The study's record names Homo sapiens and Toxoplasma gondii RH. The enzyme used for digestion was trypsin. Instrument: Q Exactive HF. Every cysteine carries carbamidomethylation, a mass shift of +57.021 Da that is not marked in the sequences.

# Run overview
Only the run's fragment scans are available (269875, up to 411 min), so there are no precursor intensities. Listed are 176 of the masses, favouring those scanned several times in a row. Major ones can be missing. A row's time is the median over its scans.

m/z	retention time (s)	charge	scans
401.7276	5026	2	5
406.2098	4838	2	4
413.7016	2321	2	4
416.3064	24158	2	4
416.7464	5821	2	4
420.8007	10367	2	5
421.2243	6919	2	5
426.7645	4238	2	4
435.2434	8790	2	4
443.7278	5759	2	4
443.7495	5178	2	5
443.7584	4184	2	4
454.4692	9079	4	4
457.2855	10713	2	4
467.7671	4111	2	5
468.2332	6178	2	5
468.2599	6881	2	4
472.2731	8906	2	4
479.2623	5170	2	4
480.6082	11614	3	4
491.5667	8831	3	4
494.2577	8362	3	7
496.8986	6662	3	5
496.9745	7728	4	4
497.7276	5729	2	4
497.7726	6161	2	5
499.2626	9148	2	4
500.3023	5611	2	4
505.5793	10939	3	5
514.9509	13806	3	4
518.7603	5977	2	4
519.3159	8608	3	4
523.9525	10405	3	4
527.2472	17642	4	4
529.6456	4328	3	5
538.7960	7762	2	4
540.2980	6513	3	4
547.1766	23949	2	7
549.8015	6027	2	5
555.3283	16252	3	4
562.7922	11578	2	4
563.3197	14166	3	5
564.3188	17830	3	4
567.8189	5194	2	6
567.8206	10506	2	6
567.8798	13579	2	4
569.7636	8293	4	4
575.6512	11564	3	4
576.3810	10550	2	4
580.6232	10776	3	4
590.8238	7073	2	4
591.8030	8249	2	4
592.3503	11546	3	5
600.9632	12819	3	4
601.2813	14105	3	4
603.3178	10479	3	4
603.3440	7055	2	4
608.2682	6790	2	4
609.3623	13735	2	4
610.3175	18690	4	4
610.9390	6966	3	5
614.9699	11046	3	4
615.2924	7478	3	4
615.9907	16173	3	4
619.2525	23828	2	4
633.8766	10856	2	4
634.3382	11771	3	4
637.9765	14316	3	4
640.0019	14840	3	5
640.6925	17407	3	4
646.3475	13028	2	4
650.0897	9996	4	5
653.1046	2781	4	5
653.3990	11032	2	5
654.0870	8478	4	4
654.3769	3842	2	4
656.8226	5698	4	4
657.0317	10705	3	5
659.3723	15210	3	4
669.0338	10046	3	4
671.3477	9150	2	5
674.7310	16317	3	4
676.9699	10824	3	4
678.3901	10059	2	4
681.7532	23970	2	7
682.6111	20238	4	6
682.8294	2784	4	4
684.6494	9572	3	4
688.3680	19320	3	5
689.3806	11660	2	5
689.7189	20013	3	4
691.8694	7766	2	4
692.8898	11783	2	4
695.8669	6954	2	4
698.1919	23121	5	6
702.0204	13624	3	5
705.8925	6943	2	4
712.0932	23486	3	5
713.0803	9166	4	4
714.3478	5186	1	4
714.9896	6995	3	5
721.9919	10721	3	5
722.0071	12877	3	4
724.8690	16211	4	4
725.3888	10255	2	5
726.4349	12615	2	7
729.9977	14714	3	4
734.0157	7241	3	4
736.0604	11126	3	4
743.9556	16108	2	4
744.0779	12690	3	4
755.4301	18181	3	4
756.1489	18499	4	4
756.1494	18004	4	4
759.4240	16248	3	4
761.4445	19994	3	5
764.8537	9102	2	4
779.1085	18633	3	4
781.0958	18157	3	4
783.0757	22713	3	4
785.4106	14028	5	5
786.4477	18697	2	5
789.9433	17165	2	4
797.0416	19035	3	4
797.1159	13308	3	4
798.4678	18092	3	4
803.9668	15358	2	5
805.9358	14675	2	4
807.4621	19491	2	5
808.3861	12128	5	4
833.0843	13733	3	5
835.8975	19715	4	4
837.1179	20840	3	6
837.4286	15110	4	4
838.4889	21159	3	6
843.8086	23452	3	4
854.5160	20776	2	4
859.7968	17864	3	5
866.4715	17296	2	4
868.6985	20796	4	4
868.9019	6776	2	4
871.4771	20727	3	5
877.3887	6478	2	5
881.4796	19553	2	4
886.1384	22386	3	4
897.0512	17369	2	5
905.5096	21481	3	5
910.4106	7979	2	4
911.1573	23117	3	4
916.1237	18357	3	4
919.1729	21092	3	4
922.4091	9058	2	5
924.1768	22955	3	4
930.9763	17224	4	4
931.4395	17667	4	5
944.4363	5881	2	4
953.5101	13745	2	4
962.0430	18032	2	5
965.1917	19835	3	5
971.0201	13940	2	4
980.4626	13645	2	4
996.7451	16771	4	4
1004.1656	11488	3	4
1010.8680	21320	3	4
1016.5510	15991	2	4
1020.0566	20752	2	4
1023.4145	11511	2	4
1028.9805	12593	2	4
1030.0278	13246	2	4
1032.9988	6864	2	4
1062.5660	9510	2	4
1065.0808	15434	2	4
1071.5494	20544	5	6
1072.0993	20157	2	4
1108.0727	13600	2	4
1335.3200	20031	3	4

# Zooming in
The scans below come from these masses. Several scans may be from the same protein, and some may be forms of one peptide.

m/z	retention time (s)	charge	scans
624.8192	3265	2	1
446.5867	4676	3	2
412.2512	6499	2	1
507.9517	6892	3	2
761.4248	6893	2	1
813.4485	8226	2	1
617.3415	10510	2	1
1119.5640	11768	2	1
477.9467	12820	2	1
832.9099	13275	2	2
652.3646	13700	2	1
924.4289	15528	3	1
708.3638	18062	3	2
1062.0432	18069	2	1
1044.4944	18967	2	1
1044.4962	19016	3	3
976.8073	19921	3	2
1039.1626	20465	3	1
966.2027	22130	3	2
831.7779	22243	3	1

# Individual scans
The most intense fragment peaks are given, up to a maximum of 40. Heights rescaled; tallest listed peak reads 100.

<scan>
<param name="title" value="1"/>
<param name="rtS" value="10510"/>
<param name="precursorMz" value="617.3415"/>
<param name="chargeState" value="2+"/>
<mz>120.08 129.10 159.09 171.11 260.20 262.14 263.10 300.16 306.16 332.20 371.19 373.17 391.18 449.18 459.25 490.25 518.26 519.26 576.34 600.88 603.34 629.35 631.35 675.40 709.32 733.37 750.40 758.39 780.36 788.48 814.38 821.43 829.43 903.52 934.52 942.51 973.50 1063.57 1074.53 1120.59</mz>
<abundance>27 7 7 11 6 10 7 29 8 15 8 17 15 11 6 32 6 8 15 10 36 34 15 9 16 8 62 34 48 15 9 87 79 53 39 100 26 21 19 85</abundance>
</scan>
Sequences that fit: {"IGELAFLVEDK": 0.99}
Ions assigned: [(120.08, "imm(F)"), (129.10, "y1-H2O"), (171.11, "b2"), (262.14, "y2"), (300.16, "b3"), (332.20, "internal LAF"), (371.19, "internal GELA"), (373.17, "y3-H2O"), (391.18, "y3"), (490.25, "y4"), (603.34, "y5"), (631.35, "b6"), (733.37, "y6-NH3"), (750.40, "y6"), (821.43, "y7"), (934.52, "y8"), (1063.57, "y9"), (1120.59, "y10")]

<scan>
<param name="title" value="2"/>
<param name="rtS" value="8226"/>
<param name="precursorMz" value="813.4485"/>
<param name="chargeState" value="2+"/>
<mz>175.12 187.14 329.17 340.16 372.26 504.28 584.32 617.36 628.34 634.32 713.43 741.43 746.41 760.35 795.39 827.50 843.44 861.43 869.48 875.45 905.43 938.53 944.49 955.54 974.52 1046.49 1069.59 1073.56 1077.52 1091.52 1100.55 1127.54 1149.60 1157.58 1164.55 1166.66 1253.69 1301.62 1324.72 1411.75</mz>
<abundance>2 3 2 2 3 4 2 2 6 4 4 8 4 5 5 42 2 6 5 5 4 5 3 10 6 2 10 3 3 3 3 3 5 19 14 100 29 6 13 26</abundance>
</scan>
Sequences that fit: {"TLSASPNQPLLSELR": 0.99}
Ions assigned: [(175.12, "y1"), (187.14, "a2"), (340.16, "internal PNQ"), (504.28, "y4"), (617.36, "y5"), (713.43, "y6-NH3"), (827.50, "y7"), (938.53, "y8-NH3"), (1069.59, "y9"), (1166.66, "y10"), (1253.69, "y11"), (1324.72, "y12"), (1411.75, "y13")]
Likely co-fragmented peptide: RQEITIQSSGGLSDSQIEQMVK [z=3] - b5 628.34, y5 634.32, b6 741.43, b7 869.48, y9 1077.52, b11 1157.58, y10 1164.55

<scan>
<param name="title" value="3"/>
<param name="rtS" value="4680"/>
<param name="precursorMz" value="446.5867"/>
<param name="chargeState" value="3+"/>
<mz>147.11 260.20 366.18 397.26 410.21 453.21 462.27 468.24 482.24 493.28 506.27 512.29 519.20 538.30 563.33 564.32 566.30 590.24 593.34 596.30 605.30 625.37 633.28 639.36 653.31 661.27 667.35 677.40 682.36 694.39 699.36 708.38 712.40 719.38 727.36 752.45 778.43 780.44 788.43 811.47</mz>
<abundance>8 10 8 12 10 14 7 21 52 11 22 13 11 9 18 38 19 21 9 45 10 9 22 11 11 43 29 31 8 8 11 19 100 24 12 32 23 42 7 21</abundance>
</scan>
Sequences that fit: {"VQGELVSIDHLK": 0.99}
Ions assigned: [(147.11, "y1"), (260.20, "y2"), (366.18, "internal IDH"), (397.26, "y3"), (453.21, "internal SIDH"), (625.37, "y5"), (694.39, "y6-H2O"), (712.40, "y6"), (811.47, "y7")]

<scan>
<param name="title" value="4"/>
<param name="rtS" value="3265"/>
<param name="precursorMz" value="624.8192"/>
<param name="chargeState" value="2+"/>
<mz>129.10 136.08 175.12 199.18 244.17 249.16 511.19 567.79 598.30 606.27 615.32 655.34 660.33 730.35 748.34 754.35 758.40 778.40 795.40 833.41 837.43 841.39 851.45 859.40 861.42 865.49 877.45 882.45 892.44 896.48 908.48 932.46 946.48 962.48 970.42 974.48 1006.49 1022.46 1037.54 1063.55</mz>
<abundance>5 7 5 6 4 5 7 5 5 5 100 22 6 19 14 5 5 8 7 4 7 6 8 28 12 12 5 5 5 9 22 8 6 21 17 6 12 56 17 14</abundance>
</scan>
Sequences that fit: {"LLYEDPQGASR": 0.99}
Ions assigned: [(136.08, "imm(Y)"), (175.12, "y1"), (199.18, "a2"), (598.30, "y6-NH3"), (615.32, "y6"), (730.35, "y7"), (841.39, "y8-H2O"), (859.40, "y8"), (1022.46, "y9")]

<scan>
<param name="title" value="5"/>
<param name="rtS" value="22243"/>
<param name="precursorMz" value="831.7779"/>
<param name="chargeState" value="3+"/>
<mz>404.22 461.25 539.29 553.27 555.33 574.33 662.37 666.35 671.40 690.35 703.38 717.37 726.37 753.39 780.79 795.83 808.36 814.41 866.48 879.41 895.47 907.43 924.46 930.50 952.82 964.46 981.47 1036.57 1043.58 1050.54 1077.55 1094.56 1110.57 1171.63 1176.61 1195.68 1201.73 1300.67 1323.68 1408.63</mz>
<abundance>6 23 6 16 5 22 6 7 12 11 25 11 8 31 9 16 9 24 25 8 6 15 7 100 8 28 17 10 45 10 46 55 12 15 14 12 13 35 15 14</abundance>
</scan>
Sequences that fit: {"QYLPHDAVGLVEQLVQELGTQR": 0.99}
Ions assigned: [(404.22, "y3"), (461.25, "y4"), (574.33, "y5"), (703.38, "y6"), (717.37, "b13-NH3 2+"), (808.36, "b7-NH3"), (814.41, "y7-NH3"), (907.43, "b8-NH3"), (924.46, "b8"), (930.50, "y8"), (964.46, "b9-NH3"), (981.47, "b9"), (1043.58, "y9"), (1077.55, "b10-NH3"), (1094.56, "b10"), (1171.63, "y10"), (1176.61, "b11-NH3"), (1300.67, "y11")]

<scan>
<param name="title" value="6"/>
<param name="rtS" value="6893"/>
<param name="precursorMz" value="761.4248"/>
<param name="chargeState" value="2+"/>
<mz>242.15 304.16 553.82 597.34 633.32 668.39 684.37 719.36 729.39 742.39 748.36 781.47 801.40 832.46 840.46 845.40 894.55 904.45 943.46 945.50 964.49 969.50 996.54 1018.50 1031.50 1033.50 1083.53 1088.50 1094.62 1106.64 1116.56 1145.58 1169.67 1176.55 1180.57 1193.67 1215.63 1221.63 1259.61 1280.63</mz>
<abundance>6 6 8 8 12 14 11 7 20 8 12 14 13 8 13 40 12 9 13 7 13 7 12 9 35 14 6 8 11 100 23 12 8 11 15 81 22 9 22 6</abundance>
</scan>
Sequences that fit: {"SAAVSPDILSHVAVR": 0.90}
Ions assigned: [(242.15, "internal AAV"), (553.82, "y10 2+"), (597.34, "y11 2+"), (668.39, "y6"), (781.47, "y7"), (894.55, "y8"), (1106.64, "y10"), (1193.67, "y11")]

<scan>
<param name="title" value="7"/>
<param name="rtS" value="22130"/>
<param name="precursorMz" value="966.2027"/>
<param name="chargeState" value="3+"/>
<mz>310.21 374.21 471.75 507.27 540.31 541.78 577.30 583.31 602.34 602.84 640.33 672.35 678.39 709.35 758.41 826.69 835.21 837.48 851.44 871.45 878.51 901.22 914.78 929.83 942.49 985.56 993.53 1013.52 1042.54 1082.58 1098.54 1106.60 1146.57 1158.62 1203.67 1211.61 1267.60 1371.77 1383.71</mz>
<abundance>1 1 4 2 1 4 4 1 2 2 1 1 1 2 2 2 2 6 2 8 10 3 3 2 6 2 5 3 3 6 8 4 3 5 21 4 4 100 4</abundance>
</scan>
Sequences that fit: {"VLPLYPEASLAASAAAPAPLDSLFASVVR": 0.90}
Ions assigned: [(310.21, "b3"), (374.21, "internal PLY"), (602.34, "y11 2+"), (602.84, "y11 2+ 13C"), (678.39, "y6"), (878.51, "y8"), (993.53, "y9"), (1106.60, "y10"), (1203.67, "y11"), (1371.77, "y13")]

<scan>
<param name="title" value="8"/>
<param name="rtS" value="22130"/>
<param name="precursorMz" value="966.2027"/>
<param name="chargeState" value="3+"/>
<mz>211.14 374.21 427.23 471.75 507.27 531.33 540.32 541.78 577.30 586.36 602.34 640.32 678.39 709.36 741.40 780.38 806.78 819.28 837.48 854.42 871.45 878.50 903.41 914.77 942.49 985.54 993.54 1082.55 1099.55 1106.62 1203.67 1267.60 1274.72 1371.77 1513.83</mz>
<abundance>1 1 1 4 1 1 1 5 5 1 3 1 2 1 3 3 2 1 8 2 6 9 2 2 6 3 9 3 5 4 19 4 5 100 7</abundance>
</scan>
The same precursor as scan 7 and at about the same time. Shared peaks include that scan's y6, y8, y9, y10, y11, y11 2+ and y13.
Sequences that fit: {"VLPLYPEASLAASAAAPAPLDSLFASVVR": 0.90}
Ions assigned: [(211.14, "internal LP"), (374.21, "internal PLY"), (531.33, "y5"), (586.36, "b5"), (602.34, "y11 2+"), (678.39, "y6"), (878.50, "y8"), (993.54, "y9"), (1106.62, "y10"), (1203.67, "y11"), (1274.72, "y12"), (1371.77, "y13"), (1513.83, "y15")]

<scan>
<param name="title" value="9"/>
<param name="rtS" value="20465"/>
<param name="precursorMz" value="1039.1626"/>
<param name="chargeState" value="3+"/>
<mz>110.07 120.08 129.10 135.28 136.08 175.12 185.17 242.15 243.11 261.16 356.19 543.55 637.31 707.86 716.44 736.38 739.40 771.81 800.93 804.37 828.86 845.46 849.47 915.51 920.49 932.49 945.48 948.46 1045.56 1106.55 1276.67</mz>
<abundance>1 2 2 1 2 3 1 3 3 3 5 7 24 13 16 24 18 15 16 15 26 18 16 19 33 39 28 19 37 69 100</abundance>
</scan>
Sequences that fit: {"NPFSDEKDEMYGELALGLGEAIVGNYAGR": 0.90}
Ions assigned: [(120.08, "imm(F)"), (136.08, "imm(Y)"), (175.12, "y1"), (637.31, "y6"), (736.38, "y7"), (771.81, "b13 2+"), (920.49, "y9"), (1276.67, "y13")]

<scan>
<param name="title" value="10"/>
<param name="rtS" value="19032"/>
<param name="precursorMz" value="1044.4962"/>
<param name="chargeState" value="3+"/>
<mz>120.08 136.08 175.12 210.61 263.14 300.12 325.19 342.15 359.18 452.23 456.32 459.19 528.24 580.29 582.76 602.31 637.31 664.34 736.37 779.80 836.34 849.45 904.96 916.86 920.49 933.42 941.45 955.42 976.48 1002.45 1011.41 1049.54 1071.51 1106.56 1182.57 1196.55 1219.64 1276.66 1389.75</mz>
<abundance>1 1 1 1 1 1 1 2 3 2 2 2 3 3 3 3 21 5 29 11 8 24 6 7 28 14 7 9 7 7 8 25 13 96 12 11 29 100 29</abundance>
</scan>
Against scan 9, this peptide measures about 16.00 Da heavier. The peaks in common include scan 9's y1, y6, y7, y9 and y13. Moved by the same mass, divided by the ion's charge: that scan's b13 2+ to 779.80.
Sequences that fit: {"NPFSDEKDEM(ox)YGELALGLGEAIVGNYAGR": 0.99}
Ions assigned: [(120.08, "imm(F)"), (136.08, "imm(Y)"), (175.12, "y1"), (342.15, "b3-NH3"), (359.18, "b3"), (580.29, "y5"), (637.31, "y6"), (736.37, "y7"), (779.80, "b13 2+"), (836.34, "b14 2+"), (849.45, "y8"), (920.49, "y9"), (1049.54, "y10"), (1106.56, "y11"), (1219.64, "y12"), (1276.66, "y13"), (1389.75, "y14")]

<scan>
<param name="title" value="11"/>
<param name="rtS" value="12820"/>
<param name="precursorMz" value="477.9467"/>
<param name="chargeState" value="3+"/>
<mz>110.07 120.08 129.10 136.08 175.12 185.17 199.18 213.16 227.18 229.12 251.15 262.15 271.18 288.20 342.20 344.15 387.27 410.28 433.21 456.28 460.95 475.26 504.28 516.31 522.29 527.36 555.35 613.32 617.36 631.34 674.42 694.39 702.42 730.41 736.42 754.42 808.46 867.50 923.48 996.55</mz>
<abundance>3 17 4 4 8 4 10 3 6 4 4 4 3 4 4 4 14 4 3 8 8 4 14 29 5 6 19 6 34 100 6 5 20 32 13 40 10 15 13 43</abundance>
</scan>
Sequences that fit: {"KVLDVFVDEVLR": 0.99}
Ions assigned: [(120.08, "imm(F)"), (175.12, "y1"), (185.17, "internal VL-CO"), (213.16, "internal VL"), (229.12, "internal LD"), (271.18, "y2-NH3"), (288.20, "y2"), (342.20, "internal EVL"), (344.15, "internal VDE"), (387.27, "y3"), (456.28, "b4"), (475.26, "internal LDVF"), (516.31, "y4"), (527.36, "a5"), (555.35, "b5"), (631.34, "y5"), (674.42, "a6"), (702.42, "b6"), (730.41, "y6")]

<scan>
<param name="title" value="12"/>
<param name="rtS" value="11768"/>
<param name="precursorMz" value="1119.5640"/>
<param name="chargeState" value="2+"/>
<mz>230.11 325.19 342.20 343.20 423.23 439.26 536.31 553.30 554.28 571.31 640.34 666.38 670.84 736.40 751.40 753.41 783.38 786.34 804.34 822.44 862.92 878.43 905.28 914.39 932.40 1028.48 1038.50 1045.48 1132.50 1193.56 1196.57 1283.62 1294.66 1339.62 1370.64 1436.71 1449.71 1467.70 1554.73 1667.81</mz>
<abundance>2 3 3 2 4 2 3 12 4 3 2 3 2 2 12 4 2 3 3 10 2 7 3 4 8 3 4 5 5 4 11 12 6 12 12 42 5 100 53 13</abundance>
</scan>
Sequences that fit: {"QTLLDLSPSSGTSEASQIFEK": 0.99}
Ions assigned: [(230.11, "b2"), (325.19, "b3-H2O"), (342.20, "internal LLD"), (343.20, "b3"), (423.23, "y3"), (439.26, "b4-NH3"), (536.31, "y4"), (553.30, "b5-H2O"), (554.28, "b5-NH3"), (571.31, "b5"), (666.38, "b6-H2O"), (751.40, "y6"), (753.41, "b7-H2O"), (822.44, "y7"), (1038.50, "y9"), (1196.57, "y11"), (1283.62, "y12"), (1370.64, "y13"), (1449.71, "y14-H2O"), (1467.70, "y14"), (1554.73, "y15"), (1667.81, "y16")]

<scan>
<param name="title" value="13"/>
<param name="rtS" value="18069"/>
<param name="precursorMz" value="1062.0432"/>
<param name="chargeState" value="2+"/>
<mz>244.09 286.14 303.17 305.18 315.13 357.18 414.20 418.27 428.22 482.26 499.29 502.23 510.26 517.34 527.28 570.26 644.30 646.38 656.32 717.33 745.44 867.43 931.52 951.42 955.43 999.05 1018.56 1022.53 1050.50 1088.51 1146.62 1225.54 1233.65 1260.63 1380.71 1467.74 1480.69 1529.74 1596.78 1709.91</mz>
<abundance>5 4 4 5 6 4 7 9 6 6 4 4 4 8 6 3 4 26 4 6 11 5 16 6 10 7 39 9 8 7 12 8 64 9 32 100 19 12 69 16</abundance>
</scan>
Sequences that fit: {"VADQLESFSQSWVEVLSAK": 0.99}
Ions assigned: [(244.09, "internal DQ"), (286.14, "b3"), (305.18, "y3"), (315.13, "internal ADQ"), (357.18, "internal DQL"), (414.20, "b4"), (418.27, "y4"), (428.22, "internal ADQL"), (499.29, "a5"), (502.23, "internal SWVE"), (510.26, "b5-NH3"), (517.34, "y5"), (527.28, "b5"), (646.38, "y6"), (656.32, "b6"), (745.44, "y7"), (931.52, "y8"), (1018.56, "y9"), (1146.62, "y10"), (1233.65, "y11"), (1380.71, "y12"), (1467.74, "y13"), (1596.78, "y14")]

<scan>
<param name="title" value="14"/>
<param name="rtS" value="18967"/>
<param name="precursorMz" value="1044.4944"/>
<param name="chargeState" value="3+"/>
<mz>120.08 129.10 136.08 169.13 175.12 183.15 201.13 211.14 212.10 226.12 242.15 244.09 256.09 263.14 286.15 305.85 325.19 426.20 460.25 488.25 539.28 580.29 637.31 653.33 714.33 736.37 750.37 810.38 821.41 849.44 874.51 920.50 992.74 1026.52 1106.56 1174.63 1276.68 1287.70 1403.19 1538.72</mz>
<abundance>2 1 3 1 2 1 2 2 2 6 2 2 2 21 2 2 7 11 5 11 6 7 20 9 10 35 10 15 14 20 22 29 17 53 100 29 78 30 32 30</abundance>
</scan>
Same precursor as scan 10. Shared peaks include that scan's y1, y5, y6, y7, y9, y11 and y13.
Sequences that fit: {"NPFSDEKDEM(ox)YGELALGLGEAIVGNYAGR": 0.90}
Ions assigned: [(120.08, "imm(F)"), (136.08, "imm(Y)"), (175.12, "y1"), (212.10, "b2"), (242.15, "internal ALG"), (580.29, "y5"), (637.31, "y6"), (736.37, "y7"), (920.50, "y9"), (1026.52, "y20-H2O 2+"), (1106.56, "y11"), (1276.68, "y13")]

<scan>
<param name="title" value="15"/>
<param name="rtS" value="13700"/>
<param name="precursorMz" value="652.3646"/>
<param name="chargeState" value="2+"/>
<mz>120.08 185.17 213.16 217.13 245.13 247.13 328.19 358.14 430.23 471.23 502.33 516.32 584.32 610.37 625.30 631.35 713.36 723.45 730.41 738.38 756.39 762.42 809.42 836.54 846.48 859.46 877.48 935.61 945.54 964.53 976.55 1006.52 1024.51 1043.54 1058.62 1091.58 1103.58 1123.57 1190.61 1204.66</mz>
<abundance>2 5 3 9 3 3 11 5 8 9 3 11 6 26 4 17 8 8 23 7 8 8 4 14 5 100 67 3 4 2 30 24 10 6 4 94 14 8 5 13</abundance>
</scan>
Against scan 11, the neutral mass is about 128.10 Da lighter. The peaks in common include scan 11's y4, y5 and y6. Moved by the same mass: that scan's b4 to 328.19 (b3 here).
Sequences that fit: {"VLDVFVDEVLR": 0.90}
Ions assigned: [(120.08, "imm(F)"), (185.17, "a2"), (213.16, "b2"), (328.19, "b3"), (430.23, "y7-H2O 2+"), (516.32, "y4"), (631.35, "y5"), (730.41, "y6"), (877.48, "y7"), (976.55, "y8"), (1091.58, "y9"), (1204.66, "y10")]

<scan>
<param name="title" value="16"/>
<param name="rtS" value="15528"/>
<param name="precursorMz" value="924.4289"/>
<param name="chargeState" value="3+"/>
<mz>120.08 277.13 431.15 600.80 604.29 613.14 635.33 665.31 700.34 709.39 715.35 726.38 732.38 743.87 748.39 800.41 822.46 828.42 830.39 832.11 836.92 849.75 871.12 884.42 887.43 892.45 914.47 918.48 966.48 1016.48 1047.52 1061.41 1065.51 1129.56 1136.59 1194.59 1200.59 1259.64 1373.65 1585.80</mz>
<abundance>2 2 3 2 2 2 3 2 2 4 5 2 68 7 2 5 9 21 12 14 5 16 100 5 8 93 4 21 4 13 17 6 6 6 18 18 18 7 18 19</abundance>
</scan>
Sequences that fit: {"SDSNGEDLENFAGAGLFESVPAFQNR": 0.60, "something else": 0.40}
Ions assigned: [(120.08, "imm(F)"), (635.33, "y5"), (715.35, "y6-NH3"), (732.38, "y6"), (918.48, "y8"), (1047.52, "y9"), (1061.41, "b10"), (1194.59, "y10")]

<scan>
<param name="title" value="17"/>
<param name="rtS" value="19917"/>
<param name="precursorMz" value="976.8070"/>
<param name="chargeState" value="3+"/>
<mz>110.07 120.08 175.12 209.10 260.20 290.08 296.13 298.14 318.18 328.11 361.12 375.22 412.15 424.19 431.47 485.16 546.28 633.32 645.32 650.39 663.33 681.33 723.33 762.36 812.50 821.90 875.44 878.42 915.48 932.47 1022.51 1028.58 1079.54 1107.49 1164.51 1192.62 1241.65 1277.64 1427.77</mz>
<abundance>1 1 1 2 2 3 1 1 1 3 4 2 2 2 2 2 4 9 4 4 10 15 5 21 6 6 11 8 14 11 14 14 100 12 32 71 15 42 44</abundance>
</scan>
Sequences that fit: {"LHNNTTPDDVGICEAVIGFLESNGDLK": 0.90}
Ions assigned: [(110.07, "imm(H)"), (120.08, "imm(F)"), (260.20, "y2"), (290.08, "internal CE"), (318.18, "internal IGF"), (328.11, "internal PDD"), (361.12, "internal CEA"), (375.22, "y3"), (546.28, "y5"), (633.32, "y6"), (663.33, "b6-H2O"), (681.33, "b6"), (762.36, "y7"), (875.44, "y8"), (1022.51, "y9"), (1079.54, "y10"), (1107.49, "b10"), (1164.51, "b11"), (1192.62, "y11")]

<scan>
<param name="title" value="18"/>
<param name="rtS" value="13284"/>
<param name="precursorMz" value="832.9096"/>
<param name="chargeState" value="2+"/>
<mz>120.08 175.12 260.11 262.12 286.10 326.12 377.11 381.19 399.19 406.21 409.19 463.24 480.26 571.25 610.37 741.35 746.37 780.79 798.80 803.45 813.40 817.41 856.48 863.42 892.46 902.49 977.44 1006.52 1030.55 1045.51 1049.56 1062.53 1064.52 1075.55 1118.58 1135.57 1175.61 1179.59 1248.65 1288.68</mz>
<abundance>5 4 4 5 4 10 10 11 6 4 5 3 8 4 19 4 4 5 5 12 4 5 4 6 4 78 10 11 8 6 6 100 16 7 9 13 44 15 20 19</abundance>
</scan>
Sequences that fit: {"SECLICPPCLIFR": 0.90}
Ions assigned: [(120.08, "imm(F)"), (175.12, "y1"), (377.11, "b3"), (902.49, "y7"), (1045.51, "y8-NH3"), (1062.53, "y8"), (1175.61, "y9"), (1288.68, "y10")]

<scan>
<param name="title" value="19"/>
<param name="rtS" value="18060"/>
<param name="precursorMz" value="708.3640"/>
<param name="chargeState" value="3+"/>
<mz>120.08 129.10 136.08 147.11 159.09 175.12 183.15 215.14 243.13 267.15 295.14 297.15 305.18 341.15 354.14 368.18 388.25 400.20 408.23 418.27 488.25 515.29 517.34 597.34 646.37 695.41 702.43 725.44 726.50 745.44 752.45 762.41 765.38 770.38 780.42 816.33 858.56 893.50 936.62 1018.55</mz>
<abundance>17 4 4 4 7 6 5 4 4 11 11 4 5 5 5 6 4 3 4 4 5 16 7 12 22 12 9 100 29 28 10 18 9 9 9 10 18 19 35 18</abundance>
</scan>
Same neutral mass as scan 13, at another charge and at about the same time. Recurring here: that scan's y3, y4, y5, y6, y7 and y9.
Sequences that fit: {"VADQLESFSQSWVEVLSAK": 0.90}
Ions assigned: [(120.08, "imm(F)"), (129.10, "y1-H2O"), (147.11, "y1"), (159.09, "imm(W)"), (305.18, "y3"), (418.27, "y4"), (517.34, "y5"), (646.37, "y6"), (745.44, "y7"), (1018.55, "y9")]

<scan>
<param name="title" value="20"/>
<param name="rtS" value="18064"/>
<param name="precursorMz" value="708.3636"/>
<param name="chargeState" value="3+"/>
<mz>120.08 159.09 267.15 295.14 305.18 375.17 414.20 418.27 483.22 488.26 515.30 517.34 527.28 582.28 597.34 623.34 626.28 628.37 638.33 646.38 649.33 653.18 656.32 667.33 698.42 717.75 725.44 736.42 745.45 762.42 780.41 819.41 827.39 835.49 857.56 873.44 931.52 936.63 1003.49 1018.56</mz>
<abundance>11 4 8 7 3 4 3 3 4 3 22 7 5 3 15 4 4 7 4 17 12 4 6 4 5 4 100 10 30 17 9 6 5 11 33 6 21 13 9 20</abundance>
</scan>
The same precursor as scan 19 and at about the same time. Shared peaks include scan 19's y3, y4, y5, y6, y7 and y9.
Sequences that fit: {"VADQLESFSQSWVEVLSAK": 0.99}
Ions assigned: [(120.08, "imm(F)"), (159.09, "imm(W)"), (305.18, "y3"), (414.20, "b4"), (418.27, "y4"), (517.34, "y5"), (527.28, "b5"), (628.37, "y6-H2O"), (646.38, "y6"), (656.32, "b6"), (745.45, "y7"), (931.52, "y8"), (1003.49, "y18-H2O 2+"), (1018.56, "y9")]

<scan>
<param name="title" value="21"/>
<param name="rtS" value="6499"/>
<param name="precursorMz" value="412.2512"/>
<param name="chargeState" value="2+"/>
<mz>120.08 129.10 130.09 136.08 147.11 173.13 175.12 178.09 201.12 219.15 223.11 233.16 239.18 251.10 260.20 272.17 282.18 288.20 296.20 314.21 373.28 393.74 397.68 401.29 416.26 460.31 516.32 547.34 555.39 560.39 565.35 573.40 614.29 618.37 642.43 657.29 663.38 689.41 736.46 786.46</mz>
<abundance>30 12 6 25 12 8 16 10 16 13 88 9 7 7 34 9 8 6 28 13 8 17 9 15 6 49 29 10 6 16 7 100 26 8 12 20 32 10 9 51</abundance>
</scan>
Sequences that fit: {"SYLSILK": 0.99}
Ions assigned: [(129.10, "y1-H2O"), (130.09, "y1-NH3"), (136.08, "imm(Y)"), (147.11, "y1"), (173.13, "internal LS-CO"), (201.12, "internal LS"), (223.11, "a2"), (251.10, "b2"), (260.20, "y2"), (296.20, "internal LSI-H2O"), (314.21, "internal LSI"), (373.28, "y3"), (460.31, "y4"), (555.39, "y5-H2O"), (573.40, "y5"), (736.46, "y6")]

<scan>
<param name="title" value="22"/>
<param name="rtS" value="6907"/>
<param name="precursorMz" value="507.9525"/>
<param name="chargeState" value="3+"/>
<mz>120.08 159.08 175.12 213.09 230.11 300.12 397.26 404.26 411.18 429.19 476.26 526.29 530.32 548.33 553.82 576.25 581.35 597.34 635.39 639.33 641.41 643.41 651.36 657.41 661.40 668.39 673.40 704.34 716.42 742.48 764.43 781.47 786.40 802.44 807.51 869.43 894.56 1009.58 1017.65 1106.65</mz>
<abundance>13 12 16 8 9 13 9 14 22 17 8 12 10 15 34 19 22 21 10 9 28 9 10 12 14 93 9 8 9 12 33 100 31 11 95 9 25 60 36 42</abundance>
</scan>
Same neutral mass as scan 6, at another charge and at about the same time. The peaks in common include scan 6's y6, y7, y8, y10, y10 2+ and y11 2+.
Sequences that fit: {"SAAVSPDILSHVAVR": 0.99}
Ions assigned: [(159.08, "b2"), (175.12, "y1"), (213.09, "internal PD"), (230.11, "b3"), (300.12, "internal SPD"), (526.29, "internal PDILS"), (553.82, "y10 2+"), (581.35, "y5"), (597.34, "y11 2+"), (651.36, "y6-NH3"), (668.39, "y6"), (781.47, "y7"), (894.56, "y8"), (1009.58, "y9"), (1106.65, "y10")]

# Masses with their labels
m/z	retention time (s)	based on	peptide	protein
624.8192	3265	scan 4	LLYEDPQGASR	TGRH88_002090
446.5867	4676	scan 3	VQGELVSIDHLK	Putative alpha-glucan water dikinase 1 (A0A7J6K013)
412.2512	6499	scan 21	SYLSILK	Putative alpha-glucan water dikinase 1 (A0A7J6K013)
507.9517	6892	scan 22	SAAVSPDILSHVAVR	Putative alpha-glucan water dikinase 1 (A0A7J6K013)
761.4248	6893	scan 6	SAAVSPDILSHVAVR	Putative alpha-glucan water dikinase 1 (A0A7J6K013)
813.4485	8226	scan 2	TLSASPNQPLLSELR	Putative alpha-glucan water dikinase 1 (A0A7J6K013)
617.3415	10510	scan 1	IGELAFLVEDK	Putative alpha-glucan water dikinase 1 (A0A7J6K013)
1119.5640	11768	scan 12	QTLLDLSPSSGTSEASQIFEK	Putative alpha-glucan water dikinase 1 (A0A7J6K013)
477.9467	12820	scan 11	KVLDVFVDEVLR	Putative alpha-glucan water dikinase 1 (A0A7J6K013)
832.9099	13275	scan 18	SECLICPPCLIFR	Putative alpha-glucan water dikinase 1 (A0A7J6K013)
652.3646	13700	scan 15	VLDVFVDEVLR	Putative alpha-glucan water dikinase 1 (A0A7J6K013)
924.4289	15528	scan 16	SDSNGEDLENFAGAGLFESVPAFQNR (uncertain)	Putative alpha-glucan water dikinase 1 (A0A7J6K013), if the peptide is right
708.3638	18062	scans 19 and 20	VADQLESFSQSWVEVLSAK	Putative alpha-glucan water dikinase 1 (A0A7J6K013)
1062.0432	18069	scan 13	VADQLESFSQSWVEVLSAK	Putative alpha-glucan water dikinase 1 (A0A7J6K013)
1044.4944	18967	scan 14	NPFSDEKDEM(ox)YGELALGLGEAIVGNYAGR	Putative alpha-glucan water dikinase 1 (A0A7J6K013)
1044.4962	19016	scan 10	NPFSDEKDEM(ox)YGELALGLGEAIVGNYAGR	Putative alpha-glucan water dikinase 1 (A0A7J6K013)
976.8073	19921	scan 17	LHNNTTPDDVGICEAVIGFLESNGDLK	Putative alpha-glucan water dikinase 1 (A0A7J6K013)
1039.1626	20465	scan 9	NPFSDEKDEMYGELALGLGEAIVGNYAGR	Putative alpha-glucan water dikinase 1 (A0A7J6K013)
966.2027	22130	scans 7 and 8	VLPLYPEASLAASAAAPAPLDSLFASVVR	TGRH88_002090
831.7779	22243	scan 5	QYLPHDAVGLVEQLVQELGTQR	Putative alpha-glucan water dikinase 1 (A0A7J6K013)

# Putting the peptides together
- Scans 1, 2, 3, 5, 6, 9, 10, 11, 12, 13, 14, 15, 17, 18, 19, 20, 21 and 22: 13 peptides of Putative alpha-glucan water dikinase 1 (TGRH88_040250, A0A7J6K013, Toxoplasma gondii). These scans cover residues 854-880, 923-929, 946-967, 1138-1149, 1185-1196, 1231-1245, 1261-1279, 1418-1453, 1567-1595, 1616-1628 and 1679-1689 of its 1715 residues. Scan 16 may belong here too.
- Scans 4, 7 and 8: 2 peptides of Apicoplast pyruvate carrier 2 (TGRH88_002090, A0A7J6KE60, Toxoplasma gondii). These scans cover residues 367-377 and 431-459 of its 652 residues.